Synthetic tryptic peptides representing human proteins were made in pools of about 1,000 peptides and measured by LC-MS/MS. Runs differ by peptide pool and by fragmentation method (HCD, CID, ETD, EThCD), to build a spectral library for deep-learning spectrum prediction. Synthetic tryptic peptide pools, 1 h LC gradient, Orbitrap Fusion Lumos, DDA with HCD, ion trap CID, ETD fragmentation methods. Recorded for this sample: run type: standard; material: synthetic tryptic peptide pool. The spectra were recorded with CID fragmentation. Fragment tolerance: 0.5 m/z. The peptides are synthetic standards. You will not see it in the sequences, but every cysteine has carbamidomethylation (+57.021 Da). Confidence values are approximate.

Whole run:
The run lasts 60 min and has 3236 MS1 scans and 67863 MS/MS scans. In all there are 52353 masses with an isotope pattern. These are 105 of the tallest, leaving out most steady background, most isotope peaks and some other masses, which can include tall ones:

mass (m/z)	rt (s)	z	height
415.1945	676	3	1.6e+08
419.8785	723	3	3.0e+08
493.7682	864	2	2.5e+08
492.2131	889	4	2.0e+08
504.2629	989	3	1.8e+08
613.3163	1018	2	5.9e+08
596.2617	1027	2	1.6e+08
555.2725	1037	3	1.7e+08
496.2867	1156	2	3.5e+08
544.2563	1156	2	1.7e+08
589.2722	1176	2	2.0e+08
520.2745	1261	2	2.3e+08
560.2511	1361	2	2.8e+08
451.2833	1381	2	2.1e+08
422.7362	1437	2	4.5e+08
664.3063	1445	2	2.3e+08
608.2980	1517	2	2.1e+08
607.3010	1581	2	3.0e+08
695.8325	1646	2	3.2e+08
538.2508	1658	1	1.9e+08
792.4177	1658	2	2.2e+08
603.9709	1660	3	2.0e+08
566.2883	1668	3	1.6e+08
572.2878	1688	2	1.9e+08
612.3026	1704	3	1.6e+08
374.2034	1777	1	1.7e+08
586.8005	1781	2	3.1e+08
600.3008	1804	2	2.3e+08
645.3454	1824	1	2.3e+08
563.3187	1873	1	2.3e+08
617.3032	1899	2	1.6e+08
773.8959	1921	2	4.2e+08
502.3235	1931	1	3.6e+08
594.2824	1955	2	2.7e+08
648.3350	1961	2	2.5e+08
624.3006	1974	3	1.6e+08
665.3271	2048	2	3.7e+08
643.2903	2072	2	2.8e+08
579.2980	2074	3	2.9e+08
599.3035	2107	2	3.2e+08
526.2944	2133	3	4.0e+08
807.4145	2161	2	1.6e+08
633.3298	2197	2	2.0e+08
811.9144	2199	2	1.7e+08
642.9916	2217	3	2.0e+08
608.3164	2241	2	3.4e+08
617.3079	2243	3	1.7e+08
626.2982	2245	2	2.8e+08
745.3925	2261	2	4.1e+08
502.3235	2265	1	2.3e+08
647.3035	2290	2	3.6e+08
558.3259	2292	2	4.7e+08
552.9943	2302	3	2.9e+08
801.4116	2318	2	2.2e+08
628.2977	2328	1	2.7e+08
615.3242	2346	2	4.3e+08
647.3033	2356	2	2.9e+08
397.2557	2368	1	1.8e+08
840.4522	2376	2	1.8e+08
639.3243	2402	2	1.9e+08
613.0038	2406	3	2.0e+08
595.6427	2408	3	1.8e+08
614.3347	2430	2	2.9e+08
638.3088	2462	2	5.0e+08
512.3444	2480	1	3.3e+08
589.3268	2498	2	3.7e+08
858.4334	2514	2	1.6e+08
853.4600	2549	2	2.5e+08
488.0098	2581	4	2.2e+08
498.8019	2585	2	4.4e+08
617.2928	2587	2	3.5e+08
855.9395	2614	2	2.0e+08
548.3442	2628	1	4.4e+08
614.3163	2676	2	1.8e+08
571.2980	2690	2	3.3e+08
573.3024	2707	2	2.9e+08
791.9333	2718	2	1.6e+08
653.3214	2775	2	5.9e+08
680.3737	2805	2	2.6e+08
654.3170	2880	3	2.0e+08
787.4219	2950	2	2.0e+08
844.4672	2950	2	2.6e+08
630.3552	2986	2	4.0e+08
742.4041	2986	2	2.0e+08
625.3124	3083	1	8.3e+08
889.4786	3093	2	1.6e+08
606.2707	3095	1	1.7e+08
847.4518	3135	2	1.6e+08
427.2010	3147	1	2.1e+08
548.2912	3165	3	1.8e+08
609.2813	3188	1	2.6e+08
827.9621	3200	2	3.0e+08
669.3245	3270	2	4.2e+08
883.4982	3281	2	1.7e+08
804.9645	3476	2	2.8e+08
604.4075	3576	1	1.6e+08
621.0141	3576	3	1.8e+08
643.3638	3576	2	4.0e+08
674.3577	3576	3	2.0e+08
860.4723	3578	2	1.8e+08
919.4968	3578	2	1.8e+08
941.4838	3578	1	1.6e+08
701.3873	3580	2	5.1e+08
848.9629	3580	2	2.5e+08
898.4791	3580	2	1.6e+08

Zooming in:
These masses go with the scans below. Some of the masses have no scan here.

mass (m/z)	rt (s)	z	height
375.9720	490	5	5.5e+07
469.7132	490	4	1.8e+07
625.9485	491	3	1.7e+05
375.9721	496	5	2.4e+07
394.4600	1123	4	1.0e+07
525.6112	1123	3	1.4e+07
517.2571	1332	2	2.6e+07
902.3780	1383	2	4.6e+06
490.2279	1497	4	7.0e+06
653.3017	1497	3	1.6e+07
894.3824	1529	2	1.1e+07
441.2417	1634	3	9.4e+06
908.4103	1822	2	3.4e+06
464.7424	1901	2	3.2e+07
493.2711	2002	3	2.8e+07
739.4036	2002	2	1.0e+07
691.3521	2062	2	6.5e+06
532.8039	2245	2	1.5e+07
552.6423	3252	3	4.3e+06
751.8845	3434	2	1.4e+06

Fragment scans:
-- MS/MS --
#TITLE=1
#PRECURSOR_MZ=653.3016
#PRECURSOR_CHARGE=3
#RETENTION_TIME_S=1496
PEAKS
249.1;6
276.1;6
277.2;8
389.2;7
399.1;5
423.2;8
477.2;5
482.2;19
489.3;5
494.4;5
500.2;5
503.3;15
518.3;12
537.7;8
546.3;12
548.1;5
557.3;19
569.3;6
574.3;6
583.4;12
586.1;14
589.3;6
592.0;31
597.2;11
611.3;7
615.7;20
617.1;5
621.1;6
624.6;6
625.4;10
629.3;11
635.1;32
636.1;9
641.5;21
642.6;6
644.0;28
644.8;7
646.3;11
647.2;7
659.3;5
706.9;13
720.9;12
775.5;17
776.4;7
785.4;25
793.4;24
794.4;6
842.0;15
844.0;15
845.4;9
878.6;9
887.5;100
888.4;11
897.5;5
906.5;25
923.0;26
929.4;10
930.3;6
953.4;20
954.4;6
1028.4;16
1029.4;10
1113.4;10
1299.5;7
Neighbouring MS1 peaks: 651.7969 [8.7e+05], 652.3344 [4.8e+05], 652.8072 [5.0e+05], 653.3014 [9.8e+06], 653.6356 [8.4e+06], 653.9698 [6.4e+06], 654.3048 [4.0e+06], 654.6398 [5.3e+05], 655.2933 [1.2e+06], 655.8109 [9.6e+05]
Labelled peaks:
  276.1 y2+
  389.2 y3+
  423.2 b8++
  477.2 y7++
  494.4 b9-H2O++
  500.2 y4-H2O+
  503.3 b9++
  518.3 y4+
  546.3 b5+
  557.3 y8++
  574.3 b10-H2O++
  583.4 b10++
  592.0 y14+++
  615.7 y15+++
  629.3 y5-NH3+
  641.5 y10-H2O++ or b6-H2O+
  646.3 y5+
  659.3 b6+
  706.9 y11++
  720.9 b12++
  775.5 y12++ or y6-H2O+
  785.4 b13++
  793.4 y6+
  794.4 y6+ isotope
  842.0 b14++
  844.0 y13++
  845.4 b8+
  878.6 y14-H2O++
  887.5 y14++
  897.5 b15-H2O++
  906.5 b15++
  923.0 y15++
  953.4 y7+
  954.4 y7+ isotope
  1113.4 y8+
  1299.5 y10+
Match: LASHHIGECCFQEIEK, probability 0.99

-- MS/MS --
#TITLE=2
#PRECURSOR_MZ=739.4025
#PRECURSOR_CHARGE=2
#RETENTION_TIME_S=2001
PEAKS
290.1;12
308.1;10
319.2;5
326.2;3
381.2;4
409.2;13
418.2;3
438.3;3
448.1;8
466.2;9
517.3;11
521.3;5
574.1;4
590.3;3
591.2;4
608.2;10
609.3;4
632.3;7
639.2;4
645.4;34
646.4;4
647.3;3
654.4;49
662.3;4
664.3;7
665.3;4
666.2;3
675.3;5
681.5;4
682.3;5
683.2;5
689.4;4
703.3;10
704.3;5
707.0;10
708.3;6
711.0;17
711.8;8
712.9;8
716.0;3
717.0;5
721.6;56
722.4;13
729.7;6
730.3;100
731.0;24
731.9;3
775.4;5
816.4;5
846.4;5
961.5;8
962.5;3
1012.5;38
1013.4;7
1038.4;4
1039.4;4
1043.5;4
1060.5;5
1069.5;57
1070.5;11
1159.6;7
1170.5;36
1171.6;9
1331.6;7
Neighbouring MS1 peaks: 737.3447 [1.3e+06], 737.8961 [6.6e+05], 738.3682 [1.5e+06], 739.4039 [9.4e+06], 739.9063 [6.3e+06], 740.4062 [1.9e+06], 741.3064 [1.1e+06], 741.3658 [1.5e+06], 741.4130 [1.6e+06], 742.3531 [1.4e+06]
Labelled peaks:
  290.1 b3-H2O+
  308.1 b3+
  319.2 y3+
  381.2 a4+
  409.2 b4+
  418.2 y4+
  438.3 a5+
  448.1 b5-H2O+
  466.2 b5+
  517.3 y5+
  632.3 y6+
  645.4 y13-H2O++
  654.4 y13++
  662.3 b7+
  703.3 y7+
  704.3 y7+ isotope
  711.0 y14++
  730.3 precursor-H2O++
  775.4 b8+
  816.4 y8+
  846.4 b9+
  961.5 b10+
  962.5 b10+ isotope
  1012.5 y10+
  1013.4 y10+ isotope
  1060.5 b11+
  1069.5 y11+
  1070.5 y11+ isotope
  1159.6 b12+
  1170.5 y12+
  1171.6 y12+ isotope
  1331.6 b14+
Match: GIHTGPVLADVVGDK, probability 0.99

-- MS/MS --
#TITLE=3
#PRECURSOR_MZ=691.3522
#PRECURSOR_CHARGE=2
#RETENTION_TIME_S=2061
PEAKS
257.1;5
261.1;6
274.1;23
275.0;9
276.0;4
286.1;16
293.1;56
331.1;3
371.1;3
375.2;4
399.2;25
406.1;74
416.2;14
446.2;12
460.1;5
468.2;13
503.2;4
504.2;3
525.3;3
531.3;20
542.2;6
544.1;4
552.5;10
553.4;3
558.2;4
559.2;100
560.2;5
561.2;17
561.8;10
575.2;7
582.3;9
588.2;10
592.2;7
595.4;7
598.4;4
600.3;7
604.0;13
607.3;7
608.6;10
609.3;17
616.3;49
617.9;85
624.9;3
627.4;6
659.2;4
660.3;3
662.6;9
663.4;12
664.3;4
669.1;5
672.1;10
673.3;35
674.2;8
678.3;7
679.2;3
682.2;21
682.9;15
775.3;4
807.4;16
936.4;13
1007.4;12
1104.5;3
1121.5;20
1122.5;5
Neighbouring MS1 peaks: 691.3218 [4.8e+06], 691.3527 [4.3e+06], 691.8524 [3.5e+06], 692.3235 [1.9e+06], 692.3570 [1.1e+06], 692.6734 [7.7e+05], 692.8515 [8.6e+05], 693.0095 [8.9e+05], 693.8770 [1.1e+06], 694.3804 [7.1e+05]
Labelled peaks:
  261.1 y2+
  286.1 b3+
  375.2 y3+
  446.2 y4+
  558.2 y5-NH3+
  561.2 b11++
  575.2 y5+
  607.3 b6+
  617.9 b12++
  678.3 b7+
  679.2 b7+ isotope
  682.2 precursor-H2O++
  775.3 y7+
  807.4 b8+
  936.4 b9+
  1007.4 b10+
  1104.5 b11-NH3+
  1121.5 b11+
  1122.5 b11+ isotope
Match: TALHLAAEEANLE, probability 0.99

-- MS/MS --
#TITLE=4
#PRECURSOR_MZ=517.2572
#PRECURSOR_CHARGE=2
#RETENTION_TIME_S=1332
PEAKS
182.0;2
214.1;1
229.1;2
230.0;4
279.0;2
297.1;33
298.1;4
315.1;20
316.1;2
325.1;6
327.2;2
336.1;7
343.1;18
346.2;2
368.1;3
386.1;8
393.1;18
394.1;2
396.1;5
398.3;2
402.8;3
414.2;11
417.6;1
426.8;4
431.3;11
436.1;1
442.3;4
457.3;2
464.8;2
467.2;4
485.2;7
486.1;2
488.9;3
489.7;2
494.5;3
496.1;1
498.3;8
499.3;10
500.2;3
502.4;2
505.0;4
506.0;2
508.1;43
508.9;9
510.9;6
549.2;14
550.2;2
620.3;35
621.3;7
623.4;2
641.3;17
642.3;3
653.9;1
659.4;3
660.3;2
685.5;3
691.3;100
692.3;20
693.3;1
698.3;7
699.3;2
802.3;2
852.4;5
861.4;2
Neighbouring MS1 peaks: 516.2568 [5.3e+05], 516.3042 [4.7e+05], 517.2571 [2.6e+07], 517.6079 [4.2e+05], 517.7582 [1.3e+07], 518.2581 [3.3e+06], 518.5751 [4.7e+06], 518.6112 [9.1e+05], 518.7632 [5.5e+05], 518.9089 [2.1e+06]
Labelled peaks:
  182.0 y1+
  230.0 b3+
  315.1 a4+
  325.1 b4-H2O+
  336.1 y3+
  343.1 b4+
  346.2 y7++
  386.1 a5+
  393.1 y4+
  394.1 y4+ isotope
  396.1 b5-H2O+
  402.8 y8++
  414.2 b5+
  431.3 y9++
  467.2 b6-H2O+
  485.2 b6+
  486.1 b6+ isotope
  508.1 precursor-H2O++
  549.2 y5+
  550.2 y5+ isotope
  620.3 y6+
  621.3 y6+ isotope
  623.4 b7-H2O+
  641.3 b7+
  642.3 b7+ isotope
  691.3 y7+
  692.3 y7+ isotope
  698.3 b8+
  699.3 b8+ isotope
  852.4 b10+
Match: GDGIAARGPGY, probability 0.99

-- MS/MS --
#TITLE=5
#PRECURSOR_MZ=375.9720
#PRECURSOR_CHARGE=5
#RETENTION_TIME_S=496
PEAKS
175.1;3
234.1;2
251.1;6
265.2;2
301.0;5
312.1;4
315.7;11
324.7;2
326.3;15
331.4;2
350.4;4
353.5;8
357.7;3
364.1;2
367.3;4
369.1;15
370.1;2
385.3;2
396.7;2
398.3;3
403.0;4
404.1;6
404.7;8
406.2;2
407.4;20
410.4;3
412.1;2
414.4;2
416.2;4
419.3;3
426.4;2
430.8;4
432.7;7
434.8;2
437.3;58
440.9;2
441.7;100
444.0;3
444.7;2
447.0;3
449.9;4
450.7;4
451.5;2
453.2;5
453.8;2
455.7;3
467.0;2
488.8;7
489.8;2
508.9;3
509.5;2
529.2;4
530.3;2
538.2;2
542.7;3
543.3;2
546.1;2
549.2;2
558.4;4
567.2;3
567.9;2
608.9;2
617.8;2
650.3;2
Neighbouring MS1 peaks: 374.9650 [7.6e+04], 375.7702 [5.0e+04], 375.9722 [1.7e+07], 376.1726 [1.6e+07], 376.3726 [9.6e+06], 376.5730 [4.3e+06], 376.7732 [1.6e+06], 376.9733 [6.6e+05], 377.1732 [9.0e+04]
Labelled peaks:
  175.1 y1+
  251.1 b2+
  312.1 y2+
  315.7 y5++
  326.3 y8+++
  369.1 y3+
  370.1 y3+ isotope
  441.7 b8-H2O++
  529.2 y4+
  530.3 y4+ isotope
Match: IHTGEKPHACDTCGHR, probability 0.99

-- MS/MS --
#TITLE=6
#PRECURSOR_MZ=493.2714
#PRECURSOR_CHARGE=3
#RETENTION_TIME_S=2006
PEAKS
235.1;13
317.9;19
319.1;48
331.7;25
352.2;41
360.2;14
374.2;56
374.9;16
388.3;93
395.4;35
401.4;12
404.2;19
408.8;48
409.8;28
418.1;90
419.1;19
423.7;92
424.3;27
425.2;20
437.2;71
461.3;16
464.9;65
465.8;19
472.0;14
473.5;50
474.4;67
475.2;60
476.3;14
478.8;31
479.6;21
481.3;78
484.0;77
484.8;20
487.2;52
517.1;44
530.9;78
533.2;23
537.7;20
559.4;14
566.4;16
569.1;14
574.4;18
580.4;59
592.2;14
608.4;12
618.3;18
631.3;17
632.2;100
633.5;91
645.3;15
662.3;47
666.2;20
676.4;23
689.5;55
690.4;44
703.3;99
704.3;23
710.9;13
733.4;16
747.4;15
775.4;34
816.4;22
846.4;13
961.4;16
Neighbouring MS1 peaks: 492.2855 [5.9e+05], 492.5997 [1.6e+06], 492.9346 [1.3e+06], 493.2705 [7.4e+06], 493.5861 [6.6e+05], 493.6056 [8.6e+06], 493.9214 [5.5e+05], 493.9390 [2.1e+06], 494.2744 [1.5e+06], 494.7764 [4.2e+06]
The same neutral mass as scan 2, at another charge and at about the same time. Shared peaks include scan 2's b10+, y3+, y4+, y5+, y6+, y7+, y8+ and y14++.
Labelled peaks:
  319.1 y3+
  331.7 b7++
  352.2 y7++
  388.3 b8++
  408.8 y8++
  418.1 y4+
  419.1 y4+ isotope
  423.7 b9++
  474.4 y14+++
  481.3 b10++
  487.2 precursor-H2O+++
  517.1 y5+
  530.9 b11++
  580.4 b12++
  632.2 y6+
  662.3 b7+
  666.2 b14++
  703.3 y7+
  704.3 y7+ isotope
  710.9 y14++
  775.4 b8+
  816.4 y8+
  846.4 b9+
  961.4 b10+
Match: GIHTGPVLADVVGDK, probability 0.99

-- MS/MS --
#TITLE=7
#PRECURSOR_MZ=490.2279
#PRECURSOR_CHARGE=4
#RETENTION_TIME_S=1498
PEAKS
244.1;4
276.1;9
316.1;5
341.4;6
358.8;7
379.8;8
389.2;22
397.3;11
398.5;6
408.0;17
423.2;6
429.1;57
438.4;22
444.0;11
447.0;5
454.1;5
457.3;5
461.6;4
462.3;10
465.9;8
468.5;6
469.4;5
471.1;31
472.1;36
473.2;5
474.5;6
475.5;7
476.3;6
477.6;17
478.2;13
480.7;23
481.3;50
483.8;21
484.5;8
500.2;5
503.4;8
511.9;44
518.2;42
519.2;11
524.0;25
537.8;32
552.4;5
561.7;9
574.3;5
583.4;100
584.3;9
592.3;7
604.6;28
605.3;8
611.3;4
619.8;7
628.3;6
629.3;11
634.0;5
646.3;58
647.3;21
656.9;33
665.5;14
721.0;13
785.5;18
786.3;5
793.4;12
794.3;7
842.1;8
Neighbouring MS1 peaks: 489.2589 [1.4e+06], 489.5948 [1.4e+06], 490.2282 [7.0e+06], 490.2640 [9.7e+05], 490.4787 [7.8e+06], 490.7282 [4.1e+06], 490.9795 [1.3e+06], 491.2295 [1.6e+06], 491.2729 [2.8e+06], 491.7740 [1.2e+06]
Same neutral mass as scan 1, at another charge and at about the same time. The peaks in common include scan 1's b10++, b12++, b13++, y2+, y3+, y4+, y5+ and y6+.
Labelled peaks:
  244.1 a3+
  276.1 y2+
  389.2 y3+
  397.3 y6++
  423.2 b8++
  438.4 b11+++
  500.2 y4-H2O+
  503.4 b9++
  518.2 y4+
  519.2 y4+ isotope
  524.0 b13+++
  561.7 b14+++
  583.4 b10++
  628.3 y5-H2O+
  629.3 y5-NH3+
  646.3 y5+
  647.3 y5+ isotope
  656.9 b11++
  721.0 b12++
  785.5 b13++
  793.4 y6+
  794.3 y6+ isotope
Match: LASHHIGECCFQEIEK, probability 0.99

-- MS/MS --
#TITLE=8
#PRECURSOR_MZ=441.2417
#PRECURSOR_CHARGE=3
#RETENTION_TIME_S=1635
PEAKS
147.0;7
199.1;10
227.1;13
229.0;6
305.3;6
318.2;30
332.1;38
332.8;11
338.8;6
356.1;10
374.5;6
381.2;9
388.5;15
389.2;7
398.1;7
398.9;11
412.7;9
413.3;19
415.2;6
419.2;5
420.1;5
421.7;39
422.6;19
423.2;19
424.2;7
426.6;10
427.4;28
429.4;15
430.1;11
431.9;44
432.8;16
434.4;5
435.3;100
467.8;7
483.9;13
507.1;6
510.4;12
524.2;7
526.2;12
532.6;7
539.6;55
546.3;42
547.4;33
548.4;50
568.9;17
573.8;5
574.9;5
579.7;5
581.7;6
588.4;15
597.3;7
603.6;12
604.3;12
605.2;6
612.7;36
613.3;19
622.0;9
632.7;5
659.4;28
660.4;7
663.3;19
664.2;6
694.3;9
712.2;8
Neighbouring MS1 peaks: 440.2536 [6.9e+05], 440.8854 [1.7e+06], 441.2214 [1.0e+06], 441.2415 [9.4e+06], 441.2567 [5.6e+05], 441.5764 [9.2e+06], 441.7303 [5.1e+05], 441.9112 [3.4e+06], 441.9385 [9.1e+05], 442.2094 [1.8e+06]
Labelled peaks:
  147.0 y1+
  199.1 a2+
  227.1 b2+
  332.1 b6++
  356.1 b3+
  388.5 b7++
  398.9 y7++
  427.4 y8++
  435.3 precursor-H2O+++
  467.8 b9++
  483.9 y9++
  524.2 b10++
  526.2 b5+
  546.3 y5+
  548.4 y10++
  588.4 b11++
  612.7 y11++
  659.4 y6+
  660.4 y6+ isotope
  663.3 b6+
  664.2 b6+ isotope
Match: PEEIGHLTGLQK, probability 0.99

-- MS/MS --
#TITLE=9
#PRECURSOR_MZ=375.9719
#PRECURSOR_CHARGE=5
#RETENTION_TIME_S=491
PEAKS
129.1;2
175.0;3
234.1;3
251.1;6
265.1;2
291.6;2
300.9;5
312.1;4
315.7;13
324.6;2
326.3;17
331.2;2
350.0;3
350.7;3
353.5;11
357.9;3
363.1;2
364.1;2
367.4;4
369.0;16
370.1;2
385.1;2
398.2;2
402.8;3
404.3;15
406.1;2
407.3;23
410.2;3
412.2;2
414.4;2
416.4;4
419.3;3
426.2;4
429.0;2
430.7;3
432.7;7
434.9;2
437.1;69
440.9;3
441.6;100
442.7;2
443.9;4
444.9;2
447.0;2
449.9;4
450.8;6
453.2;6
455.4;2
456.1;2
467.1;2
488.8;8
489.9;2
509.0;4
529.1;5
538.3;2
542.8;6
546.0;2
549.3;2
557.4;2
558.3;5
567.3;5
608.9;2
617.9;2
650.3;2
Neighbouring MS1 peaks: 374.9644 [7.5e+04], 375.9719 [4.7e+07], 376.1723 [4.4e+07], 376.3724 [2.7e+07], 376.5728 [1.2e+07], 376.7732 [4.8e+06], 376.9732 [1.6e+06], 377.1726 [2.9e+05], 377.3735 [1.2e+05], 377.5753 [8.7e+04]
The same precursor as scan 5 and at about the same time. Shared peaks include scan 5's b2+, y1+, y2+, y3+, y4+, y5++ and y8+++.
Labelled peaks:
  175.0 y1+
  251.1 b2+
  312.1 y2+
  315.7 y5++
  326.3 y8+++
  369.0 y3+
  370.1 y3+ isotope
  404.3 y10+++
  441.6 b8-H2O++
  488.8 y8++
  529.1 y4+
Match: IHTGEKPHACDTCGHR, probability 0.99

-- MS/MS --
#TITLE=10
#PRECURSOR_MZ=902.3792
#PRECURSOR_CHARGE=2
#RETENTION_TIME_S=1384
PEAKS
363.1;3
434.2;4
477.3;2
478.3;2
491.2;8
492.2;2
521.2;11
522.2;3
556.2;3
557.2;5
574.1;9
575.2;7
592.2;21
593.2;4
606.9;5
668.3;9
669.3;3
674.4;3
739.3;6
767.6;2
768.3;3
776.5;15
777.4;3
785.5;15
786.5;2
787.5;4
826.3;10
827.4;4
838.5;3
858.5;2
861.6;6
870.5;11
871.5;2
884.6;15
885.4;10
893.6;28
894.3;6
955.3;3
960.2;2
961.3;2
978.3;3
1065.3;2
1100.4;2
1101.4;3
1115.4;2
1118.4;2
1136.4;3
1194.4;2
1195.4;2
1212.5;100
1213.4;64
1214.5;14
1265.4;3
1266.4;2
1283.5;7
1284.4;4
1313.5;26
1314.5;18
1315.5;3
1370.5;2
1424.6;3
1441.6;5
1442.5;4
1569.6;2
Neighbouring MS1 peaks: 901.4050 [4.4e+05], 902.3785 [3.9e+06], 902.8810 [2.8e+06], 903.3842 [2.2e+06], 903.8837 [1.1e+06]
Labelled peaks:
  363.1 b3+
  434.2 y4+
  478.3 y9++
  491.2 b4+
  492.2 b4+ isotope
  521.2 y5+
  522.2 y5+ isotope
  574.1 b5-H2O+
  592.2 b5+
  593.2 b5+ isotope
  668.3 y6+
  669.3 y6+ isotope
  739.3 y7+
  776.5 y14-H2O++
  785.5 y14++
  826.3 y8+
  827.4 y8+ isotope
  893.6 precursor-H2O++
  955.3 y9+
  960.2 b8-H2O+
  978.3 b8+
  1065.3 b9+
  1115.4 y10+
  1118.4 b10-H2O+
  1136.4 b10+
  1194.4 y11-H2O+
  1212.5 y11+
  1213.4 y11+ isotope
  1265.4 b11-H2O+
  1283.5 b11+
  1284.4 b11+ isotope
  1313.5 y12+
  1314.5 y12+ isotope
  1370.5 b12+
  1424.6 y13-NH3+
  1441.6 y13+
  1442.5 y13+ isotope
  1569.6 y14+
Match: SM[Oxidation]QQTPCESAFSSEAK, probability 0.99

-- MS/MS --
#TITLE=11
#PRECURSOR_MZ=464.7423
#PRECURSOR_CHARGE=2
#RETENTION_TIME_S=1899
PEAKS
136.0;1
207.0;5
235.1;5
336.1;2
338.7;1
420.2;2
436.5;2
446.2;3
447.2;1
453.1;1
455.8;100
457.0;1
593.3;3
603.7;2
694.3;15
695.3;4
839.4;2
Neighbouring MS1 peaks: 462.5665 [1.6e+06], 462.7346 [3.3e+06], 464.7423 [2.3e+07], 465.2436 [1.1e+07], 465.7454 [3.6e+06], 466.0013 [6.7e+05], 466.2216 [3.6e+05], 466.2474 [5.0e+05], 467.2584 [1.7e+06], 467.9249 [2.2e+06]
Labelled peaks:
  136.0 imm(Y)
  207.0 a2+
  235.1 b2+
  336.1 b3+
  446.2 y4+
  447.2 y4+ isotope
  455.8 precursor-H2O++
  694.3 y6+
  695.3 y6+ isotope
Match: AYTFKVEA, probability 0.95

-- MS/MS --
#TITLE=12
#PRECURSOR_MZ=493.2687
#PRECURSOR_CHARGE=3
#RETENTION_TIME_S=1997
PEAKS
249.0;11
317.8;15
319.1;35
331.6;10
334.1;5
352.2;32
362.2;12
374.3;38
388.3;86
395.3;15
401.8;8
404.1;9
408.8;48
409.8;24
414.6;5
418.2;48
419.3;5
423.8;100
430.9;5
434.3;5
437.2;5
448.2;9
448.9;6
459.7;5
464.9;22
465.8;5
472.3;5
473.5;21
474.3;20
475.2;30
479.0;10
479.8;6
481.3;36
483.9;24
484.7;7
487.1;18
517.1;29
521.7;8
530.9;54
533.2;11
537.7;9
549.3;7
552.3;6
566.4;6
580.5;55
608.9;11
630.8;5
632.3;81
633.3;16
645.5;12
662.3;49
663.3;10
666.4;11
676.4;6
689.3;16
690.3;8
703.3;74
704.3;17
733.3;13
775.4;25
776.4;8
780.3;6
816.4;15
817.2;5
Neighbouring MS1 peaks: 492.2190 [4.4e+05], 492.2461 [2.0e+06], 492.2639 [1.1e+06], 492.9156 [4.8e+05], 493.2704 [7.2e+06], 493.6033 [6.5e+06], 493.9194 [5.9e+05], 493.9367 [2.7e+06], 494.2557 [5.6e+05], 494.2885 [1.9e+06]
Same neutral mass as scan 2, in a different charge state and at about the same time. Shared peaks include that scan's b7+, b8+, y3+, y4+, y6+, y7+ and y8+.
Labelled peaks:
  319.1 y3+
  331.6 b7++
  352.2 y7++
  388.3 b8++
  408.8 y8++
  418.2 y4+
  419.3 y4+ isotope
  423.8 b9++
  448.2 b5-H2O+
  481.3 b10++
  521.7 b11-H2O++
  530.9 b11++
  580.5 b12++
  608.9 b13++
  632.3 y6+
  633.3 y6+ isotope
  662.3 b7+
  663.3 b7+ isotope
  666.4 b14++
  703.3 y7+
  704.3 y7+ isotope
  775.4 b8+
  776.4 b8+ isotope
  816.4 y8+
  817.2 y8+ isotope
Match: GIHTGPVLADVVGDK, probability 0.90

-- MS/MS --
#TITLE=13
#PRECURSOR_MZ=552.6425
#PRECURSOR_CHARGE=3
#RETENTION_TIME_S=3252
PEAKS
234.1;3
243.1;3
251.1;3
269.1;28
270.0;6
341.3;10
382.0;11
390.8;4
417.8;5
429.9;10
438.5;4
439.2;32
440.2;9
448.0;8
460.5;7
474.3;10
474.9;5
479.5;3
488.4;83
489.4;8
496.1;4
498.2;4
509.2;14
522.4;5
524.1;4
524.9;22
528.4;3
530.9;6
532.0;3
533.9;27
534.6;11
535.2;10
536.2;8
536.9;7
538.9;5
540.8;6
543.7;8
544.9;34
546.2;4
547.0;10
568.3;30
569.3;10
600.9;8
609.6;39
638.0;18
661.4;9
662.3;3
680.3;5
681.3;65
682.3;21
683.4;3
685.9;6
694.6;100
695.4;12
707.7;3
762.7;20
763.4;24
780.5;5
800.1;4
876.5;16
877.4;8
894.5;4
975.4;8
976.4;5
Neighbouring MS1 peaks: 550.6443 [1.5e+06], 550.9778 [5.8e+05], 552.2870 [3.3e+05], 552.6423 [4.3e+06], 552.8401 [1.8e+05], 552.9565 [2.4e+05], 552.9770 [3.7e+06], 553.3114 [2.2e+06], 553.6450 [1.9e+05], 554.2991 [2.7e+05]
Labelled peaks:
  251.1 y2-H2O+
  269.1 y2+
  341.3 y6++
  390.8 y7++
  429.9 b7-H2O++
  439.2 y4+
  440.2 y4+ isotope
  448.0 y8++
  488.4 b8++
  498.2 y9++
  509.2 b13+++
  544.9 b9++
  568.3 y5+
  569.3 y5+ isotope
  609.6 b10++
  638.0 b11++
  661.4 b5+
  662.3 b5+ isotope
  681.3 y6+
  682.3 y6+ isotope
  694.6 b12++
  763.4 b13++
  780.5 y7+
  876.5 b7+
  877.4 b7+ isotope
  894.5 y8+
  975.4 b8+
  976.4 b8+ isotope
Match: RIYDITNVLEGIHL, probability 0.99

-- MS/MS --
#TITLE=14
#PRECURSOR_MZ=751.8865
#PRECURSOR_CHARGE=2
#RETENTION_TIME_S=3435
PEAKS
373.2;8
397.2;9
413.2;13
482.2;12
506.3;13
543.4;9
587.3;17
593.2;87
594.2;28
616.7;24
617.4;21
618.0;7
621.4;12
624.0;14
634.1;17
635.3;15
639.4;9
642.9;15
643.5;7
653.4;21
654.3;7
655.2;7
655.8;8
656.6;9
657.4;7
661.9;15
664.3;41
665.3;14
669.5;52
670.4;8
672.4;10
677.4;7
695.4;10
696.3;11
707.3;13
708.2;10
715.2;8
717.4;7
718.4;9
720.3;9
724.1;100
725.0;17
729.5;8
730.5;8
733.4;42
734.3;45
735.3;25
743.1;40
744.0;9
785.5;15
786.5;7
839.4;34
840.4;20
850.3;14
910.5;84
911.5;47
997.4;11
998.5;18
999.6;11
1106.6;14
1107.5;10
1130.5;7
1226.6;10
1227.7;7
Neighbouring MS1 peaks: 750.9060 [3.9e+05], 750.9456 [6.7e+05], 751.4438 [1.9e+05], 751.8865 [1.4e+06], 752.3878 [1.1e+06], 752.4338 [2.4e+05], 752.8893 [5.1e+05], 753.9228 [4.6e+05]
Labelled peaks:
  397.2 y3+
  506.3 b5+
  593.2 y5+
  594.2 y5+ isotope
  653.4 b6+
  654.3 b6+ isotope
  664.3 y6+
  665.3 y6+ isotope
  669.5 b12++
  743.1 precursor-H2O++
  839.4 b7+
  840.4 b7+ isotope
  850.3 y7+
  910.5 b8+
  911.5 b8+ isotope
  997.4 y8+
  1106.6 b10+
  1107.5 b10+ isotope
Match: HLIAAFWAPVCAF, probability 0.99

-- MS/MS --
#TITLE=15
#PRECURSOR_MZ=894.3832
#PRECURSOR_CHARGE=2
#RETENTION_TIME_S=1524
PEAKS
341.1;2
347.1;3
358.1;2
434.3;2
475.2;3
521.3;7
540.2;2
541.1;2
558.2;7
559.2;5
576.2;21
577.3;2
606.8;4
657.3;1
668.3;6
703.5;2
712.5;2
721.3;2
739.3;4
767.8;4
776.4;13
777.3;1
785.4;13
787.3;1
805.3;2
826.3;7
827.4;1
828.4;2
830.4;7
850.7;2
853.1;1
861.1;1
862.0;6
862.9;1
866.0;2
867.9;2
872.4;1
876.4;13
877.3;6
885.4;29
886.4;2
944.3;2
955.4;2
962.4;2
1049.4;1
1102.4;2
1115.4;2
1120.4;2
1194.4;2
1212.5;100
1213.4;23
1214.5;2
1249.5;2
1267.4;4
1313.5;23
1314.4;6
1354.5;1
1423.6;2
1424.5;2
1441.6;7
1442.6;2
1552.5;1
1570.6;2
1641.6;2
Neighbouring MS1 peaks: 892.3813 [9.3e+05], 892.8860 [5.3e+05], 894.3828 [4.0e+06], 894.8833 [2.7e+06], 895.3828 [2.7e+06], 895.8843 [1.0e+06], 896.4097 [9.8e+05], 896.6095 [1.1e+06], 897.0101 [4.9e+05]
Compared with scan 10, the neutral mass is about 15.99 Da lighter. Recurring here: that scan's y5+, y6+, y7+, y8+, y9+, y11+, y12+ and y14++. Moved by the same mass: scan 10's b4+ to 475.2, b5+ to 576.2, b8+ to 962.4, b10+ to 1120.4, b11+ to 1267.4.
Labelled peaks:
  434.3 y4+
  475.2 b4+
  521.3 y5+
  576.2 b5+
  577.3 b5+ isotope
  606.8 y11++
  668.3 y6+
  739.3 y7+
  776.4 y14-H2O++
  785.4 y14++
  826.3 y8+
  827.4 y8+ isotope
  885.4 precursor-H2O++
  944.3 b8-H2O+
  955.4 y9+
  962.4 b8+
  1102.4 b10-H2O+
  1120.4 b10+
  1212.5 y11+
  1213.4 y11+ isotope
  1249.5 b11-H2O+
  1267.4 b11+
  1313.5 y12+
  1314.4 y12+ isotope
  1354.5 b12+
  1570.6 b14+
  1641.6 b15+
Match: SMQQTPCESAFSSEAK, probability 0.99

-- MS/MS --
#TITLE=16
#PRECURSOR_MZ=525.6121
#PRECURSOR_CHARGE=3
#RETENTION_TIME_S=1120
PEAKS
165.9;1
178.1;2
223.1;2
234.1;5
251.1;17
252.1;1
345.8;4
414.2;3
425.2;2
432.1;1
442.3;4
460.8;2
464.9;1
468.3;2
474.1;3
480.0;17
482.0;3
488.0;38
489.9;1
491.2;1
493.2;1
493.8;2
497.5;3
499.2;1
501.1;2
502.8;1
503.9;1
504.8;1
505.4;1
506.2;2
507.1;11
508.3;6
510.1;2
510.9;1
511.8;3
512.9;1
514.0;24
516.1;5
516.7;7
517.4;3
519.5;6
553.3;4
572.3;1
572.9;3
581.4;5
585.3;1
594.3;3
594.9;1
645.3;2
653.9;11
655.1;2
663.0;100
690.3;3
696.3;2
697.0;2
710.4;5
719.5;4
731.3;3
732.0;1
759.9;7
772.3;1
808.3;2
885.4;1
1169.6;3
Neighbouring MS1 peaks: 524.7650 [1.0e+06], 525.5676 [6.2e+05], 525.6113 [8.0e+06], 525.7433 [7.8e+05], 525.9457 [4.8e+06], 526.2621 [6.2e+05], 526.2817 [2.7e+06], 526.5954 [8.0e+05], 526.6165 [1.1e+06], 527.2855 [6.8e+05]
Labelled peaks:
  223.1 a2+
  251.1 b2+
  345.8 y5++
  414.2 b3+
  425.2 y3+
  488.0 y11+++
  511.8 b8++
  517.4 y8++
  553.3 y4+
  581.4 y9++
  653.9 b10++ or y10-H2O++
  663.0 y10++
  690.3 y5+
  710.4 b11++
  731.3 y11++
Match: LHYQLTEHQRIH, probability 0.99

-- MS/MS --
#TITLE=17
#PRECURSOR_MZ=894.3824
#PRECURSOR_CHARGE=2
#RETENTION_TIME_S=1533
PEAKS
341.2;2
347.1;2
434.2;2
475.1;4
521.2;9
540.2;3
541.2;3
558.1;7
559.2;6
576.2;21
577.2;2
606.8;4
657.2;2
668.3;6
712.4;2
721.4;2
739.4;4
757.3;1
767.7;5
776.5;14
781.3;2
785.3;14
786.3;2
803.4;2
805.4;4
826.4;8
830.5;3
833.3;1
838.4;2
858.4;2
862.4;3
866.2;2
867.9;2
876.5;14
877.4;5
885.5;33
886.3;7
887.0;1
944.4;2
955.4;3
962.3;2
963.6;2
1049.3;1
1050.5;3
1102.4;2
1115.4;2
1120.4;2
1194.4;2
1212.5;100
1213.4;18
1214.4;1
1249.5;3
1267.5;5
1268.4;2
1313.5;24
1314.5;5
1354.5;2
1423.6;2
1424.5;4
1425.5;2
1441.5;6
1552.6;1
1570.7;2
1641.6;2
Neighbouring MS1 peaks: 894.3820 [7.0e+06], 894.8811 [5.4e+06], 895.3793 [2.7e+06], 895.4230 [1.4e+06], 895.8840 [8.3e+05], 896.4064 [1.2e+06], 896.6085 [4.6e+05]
Same precursor as scan 15 and at about the same time. The peaks in common include that scan's y6+, y7+, y8+, y9+, y11+, y11++, y12+ and y14++.
Labelled peaks:
  434.2 y4+
  475.1 b4+
  521.2 y5+
  576.2 b5+
  577.2 b5+ isotope
  606.8 y11++
  668.3 y6+
  739.4 y7+
  776.5 y14-H2O++
  785.3 y14++
  805.4 a7+
  826.4 y8+
  833.3 b7+
  885.5 precursor-H2O++
  955.4 y9+
  962.3 b8+
  1049.3 b9+
  1102.4 b10-H2O+
  1115.4 y10+
  1120.4 b10+
  1212.5 y11+
  1213.4 y11+ isotope
  1249.5 b11-H2O+
  1267.5 b11+
  1268.4 b11+ isotope
  1313.5 y12+
  1314.5 y12+ isotope
  1354.5 b12+
  1570.7 b14+
  1641.6 b15+
Match: SMQQTPCESAFSSEAK, probability 0.99

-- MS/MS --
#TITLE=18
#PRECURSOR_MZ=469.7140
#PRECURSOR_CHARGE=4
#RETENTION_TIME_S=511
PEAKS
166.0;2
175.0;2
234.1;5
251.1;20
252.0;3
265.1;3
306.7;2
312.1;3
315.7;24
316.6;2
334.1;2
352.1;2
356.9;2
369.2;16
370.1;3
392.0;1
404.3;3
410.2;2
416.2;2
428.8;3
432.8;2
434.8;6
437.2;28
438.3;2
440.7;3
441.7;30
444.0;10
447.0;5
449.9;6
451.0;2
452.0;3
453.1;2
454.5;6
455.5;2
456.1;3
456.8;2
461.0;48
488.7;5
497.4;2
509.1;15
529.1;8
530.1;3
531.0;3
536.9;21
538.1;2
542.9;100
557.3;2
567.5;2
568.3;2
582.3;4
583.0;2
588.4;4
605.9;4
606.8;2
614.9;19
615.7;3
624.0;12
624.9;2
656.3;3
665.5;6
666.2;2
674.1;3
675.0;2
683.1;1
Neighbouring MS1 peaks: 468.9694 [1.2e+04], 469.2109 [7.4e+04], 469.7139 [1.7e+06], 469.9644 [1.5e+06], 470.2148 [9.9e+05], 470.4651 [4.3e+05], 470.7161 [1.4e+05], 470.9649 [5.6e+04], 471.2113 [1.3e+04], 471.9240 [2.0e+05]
Same neutral mass as scan 5, in a different charge state and at about the same time. The peaks in common include scan 5's b2+, y2+, y3+, y4+ and y5++.
Labelled peaks:
  251.1 b2+
  312.1 y2+
  315.7 y5++
  369.2 y3+
  370.1 y3+ isotope
  441.7 b8-H2O++
  488.7 y8++
  509.1 y13+++
  529.1 y4+
  530.1 y4+ isotope
  542.9 y14+++
  605.9 y10++
  614.9 b11-H2O++
  624.0 b11++
Match: IHTGEKPHACDTCGHR, probability 0.99

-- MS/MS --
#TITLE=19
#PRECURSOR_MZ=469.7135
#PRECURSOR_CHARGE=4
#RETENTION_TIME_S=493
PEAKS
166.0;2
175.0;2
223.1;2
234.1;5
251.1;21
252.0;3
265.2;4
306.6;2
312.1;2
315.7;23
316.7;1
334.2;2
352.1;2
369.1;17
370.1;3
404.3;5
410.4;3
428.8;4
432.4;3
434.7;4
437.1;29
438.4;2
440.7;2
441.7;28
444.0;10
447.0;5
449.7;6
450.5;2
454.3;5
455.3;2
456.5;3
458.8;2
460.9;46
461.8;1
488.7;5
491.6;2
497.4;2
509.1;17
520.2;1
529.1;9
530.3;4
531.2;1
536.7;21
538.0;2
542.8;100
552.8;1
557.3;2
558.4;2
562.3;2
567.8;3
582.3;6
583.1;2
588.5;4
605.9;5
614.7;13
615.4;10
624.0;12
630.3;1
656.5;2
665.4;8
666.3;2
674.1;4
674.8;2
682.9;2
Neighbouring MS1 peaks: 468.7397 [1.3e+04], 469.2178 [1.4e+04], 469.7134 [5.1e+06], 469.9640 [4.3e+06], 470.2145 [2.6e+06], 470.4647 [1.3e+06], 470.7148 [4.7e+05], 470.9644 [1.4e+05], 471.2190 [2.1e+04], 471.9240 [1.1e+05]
The same neutral mass as scan 5, at another charge and at about the same time. The peaks in common include that scan's b2+, y1+, y3+, y4+ and y5++.
Labelled peaks:
  175.0 y1+
  251.1 b2+
  315.7 y5++
  369.1 y3+
  370.1 y3+ isotope
  441.7 b8-H2O++
  488.7 y8++
  509.1 y13+++
  529.1 y4+
  530.3 y4+ isotope
  542.8 y14+++
  605.9 y10++
  614.7 b11-H2O++
  624.0 b11++
  665.4 b12-H2O++
Match: IHTGEKPHACDTCGHR, probability 0.99

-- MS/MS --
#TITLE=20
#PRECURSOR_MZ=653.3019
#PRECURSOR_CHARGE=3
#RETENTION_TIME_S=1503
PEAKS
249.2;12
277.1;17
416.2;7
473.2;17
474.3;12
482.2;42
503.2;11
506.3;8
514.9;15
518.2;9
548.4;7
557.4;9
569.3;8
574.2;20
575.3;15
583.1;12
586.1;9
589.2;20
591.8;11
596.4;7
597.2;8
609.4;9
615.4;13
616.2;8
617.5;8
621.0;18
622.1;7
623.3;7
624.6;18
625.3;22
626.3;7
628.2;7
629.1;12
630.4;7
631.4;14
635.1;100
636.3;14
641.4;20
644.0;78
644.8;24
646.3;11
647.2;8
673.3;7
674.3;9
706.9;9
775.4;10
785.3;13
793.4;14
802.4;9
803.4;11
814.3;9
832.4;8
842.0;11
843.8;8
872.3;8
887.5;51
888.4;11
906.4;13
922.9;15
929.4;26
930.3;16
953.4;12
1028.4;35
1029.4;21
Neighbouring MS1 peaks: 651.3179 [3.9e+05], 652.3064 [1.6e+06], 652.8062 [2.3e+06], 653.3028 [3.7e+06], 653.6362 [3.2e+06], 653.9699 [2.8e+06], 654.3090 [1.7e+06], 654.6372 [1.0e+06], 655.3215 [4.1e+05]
The same precursor as scan 1 and at about the same time. The peaks in common include that scan's y5+, y6+, y7+, y8++, y11++, y13++, y14++ and y15++.
Labelled peaks:
  503.2 b9++
  518.2 y4+
  548.4 y8-H2O++
  557.4 y8++
  583.1 b10++
  641.4 b6-H2O+ or y10-H2O++
  646.3 y5+
  706.9 y11++
  775.4 y12++ or y6-H2O+
  785.3 b13++
  793.4 y6+
  842.0 b14++
  843.8 y13++
  887.5 y14++
  906.4 b15++
  922.9 y15++
  953.4 y7+
Match: LASHHIGECCFQEIEK, probability 0.99

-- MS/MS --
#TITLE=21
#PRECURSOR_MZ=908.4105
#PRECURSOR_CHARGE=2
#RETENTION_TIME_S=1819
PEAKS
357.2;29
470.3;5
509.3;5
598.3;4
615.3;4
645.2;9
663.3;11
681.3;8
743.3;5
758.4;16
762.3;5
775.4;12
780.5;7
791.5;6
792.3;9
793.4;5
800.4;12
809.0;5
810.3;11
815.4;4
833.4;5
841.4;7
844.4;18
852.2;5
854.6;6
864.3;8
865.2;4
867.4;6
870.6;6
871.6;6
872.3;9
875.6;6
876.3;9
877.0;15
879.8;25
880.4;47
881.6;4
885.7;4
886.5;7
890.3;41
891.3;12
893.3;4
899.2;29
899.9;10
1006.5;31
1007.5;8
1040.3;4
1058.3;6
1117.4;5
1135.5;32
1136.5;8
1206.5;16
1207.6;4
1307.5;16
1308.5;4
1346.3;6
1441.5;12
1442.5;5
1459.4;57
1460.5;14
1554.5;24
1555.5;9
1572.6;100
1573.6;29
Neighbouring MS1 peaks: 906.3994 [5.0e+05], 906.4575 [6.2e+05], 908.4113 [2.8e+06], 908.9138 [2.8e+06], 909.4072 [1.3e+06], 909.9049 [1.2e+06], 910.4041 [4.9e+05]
Labelled peaks:
  357.2 y3+
  470.3 y4+
  509.3 b4+
  598.3 y5+
  645.2 y11-H2O++
  663.3 b6-H2O+
  681.3 b6+
  758.4 y6+
  791.5 y13-H2O++
  792.3 b7-H2O+
  793.4 b7-H2O+ isotope
  800.4 y13++
  810.3 b7+
  893.3 b8-H2O+
  899.2 precursor-H2O++
  1006.5 y8+
  1007.5 y8+ isotope
  1040.3 b9-H2O+
  1058.3 b9+
  1117.4 y9-H2O+
  1135.5 y9+
  1136.5 y9+ isotope
  1206.5 y10+
  1207.6 y10+ isotope
  1307.5 y11+
  1308.5 y11+ isotope
  1346.3 b11+
  1441.5 b12-H2O+
  1459.4 b12+
  1460.5 b12+ isotope
  1554.5 b13-H2O+
  1572.6 b13+
  1573.6 b13+ isotope
Match: SEYETAETM[Oxidation]CQILPK, probability 0.99

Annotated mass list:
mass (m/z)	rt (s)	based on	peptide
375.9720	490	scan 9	IHTGEKPHACDTCGHR
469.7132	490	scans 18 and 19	IHTGEKPHACDTCGHR
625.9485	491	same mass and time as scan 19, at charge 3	IHTGEKPHACDTCGHR
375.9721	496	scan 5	IHTGEKPHACDTCGHR
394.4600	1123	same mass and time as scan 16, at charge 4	LHYQLTEHQRIH
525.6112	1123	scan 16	LHYQLTEHQRIH
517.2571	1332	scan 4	GDGIAARGPGY
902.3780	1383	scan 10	SM[Oxidation]QQTPCESAFSSEAK
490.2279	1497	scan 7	LASHHIGECCFQEIEK
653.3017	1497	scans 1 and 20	LASHHIGECCFQEIEK
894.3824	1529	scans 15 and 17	SMQQTPCESAFSSEAK
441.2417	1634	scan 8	PEEIGHLTGLQK
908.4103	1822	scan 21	SEYETAETM[Oxidation]CQILPK
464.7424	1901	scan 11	AYTFKVEA
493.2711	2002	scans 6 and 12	GIHTGPVLADVVGDK
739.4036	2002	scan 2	GIHTGPVLADVVGDK
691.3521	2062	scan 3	TALHLAAEEANLE
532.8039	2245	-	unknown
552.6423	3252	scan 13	RIYDITNVLEGIHL
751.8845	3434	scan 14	HLIAAFWAPVCAF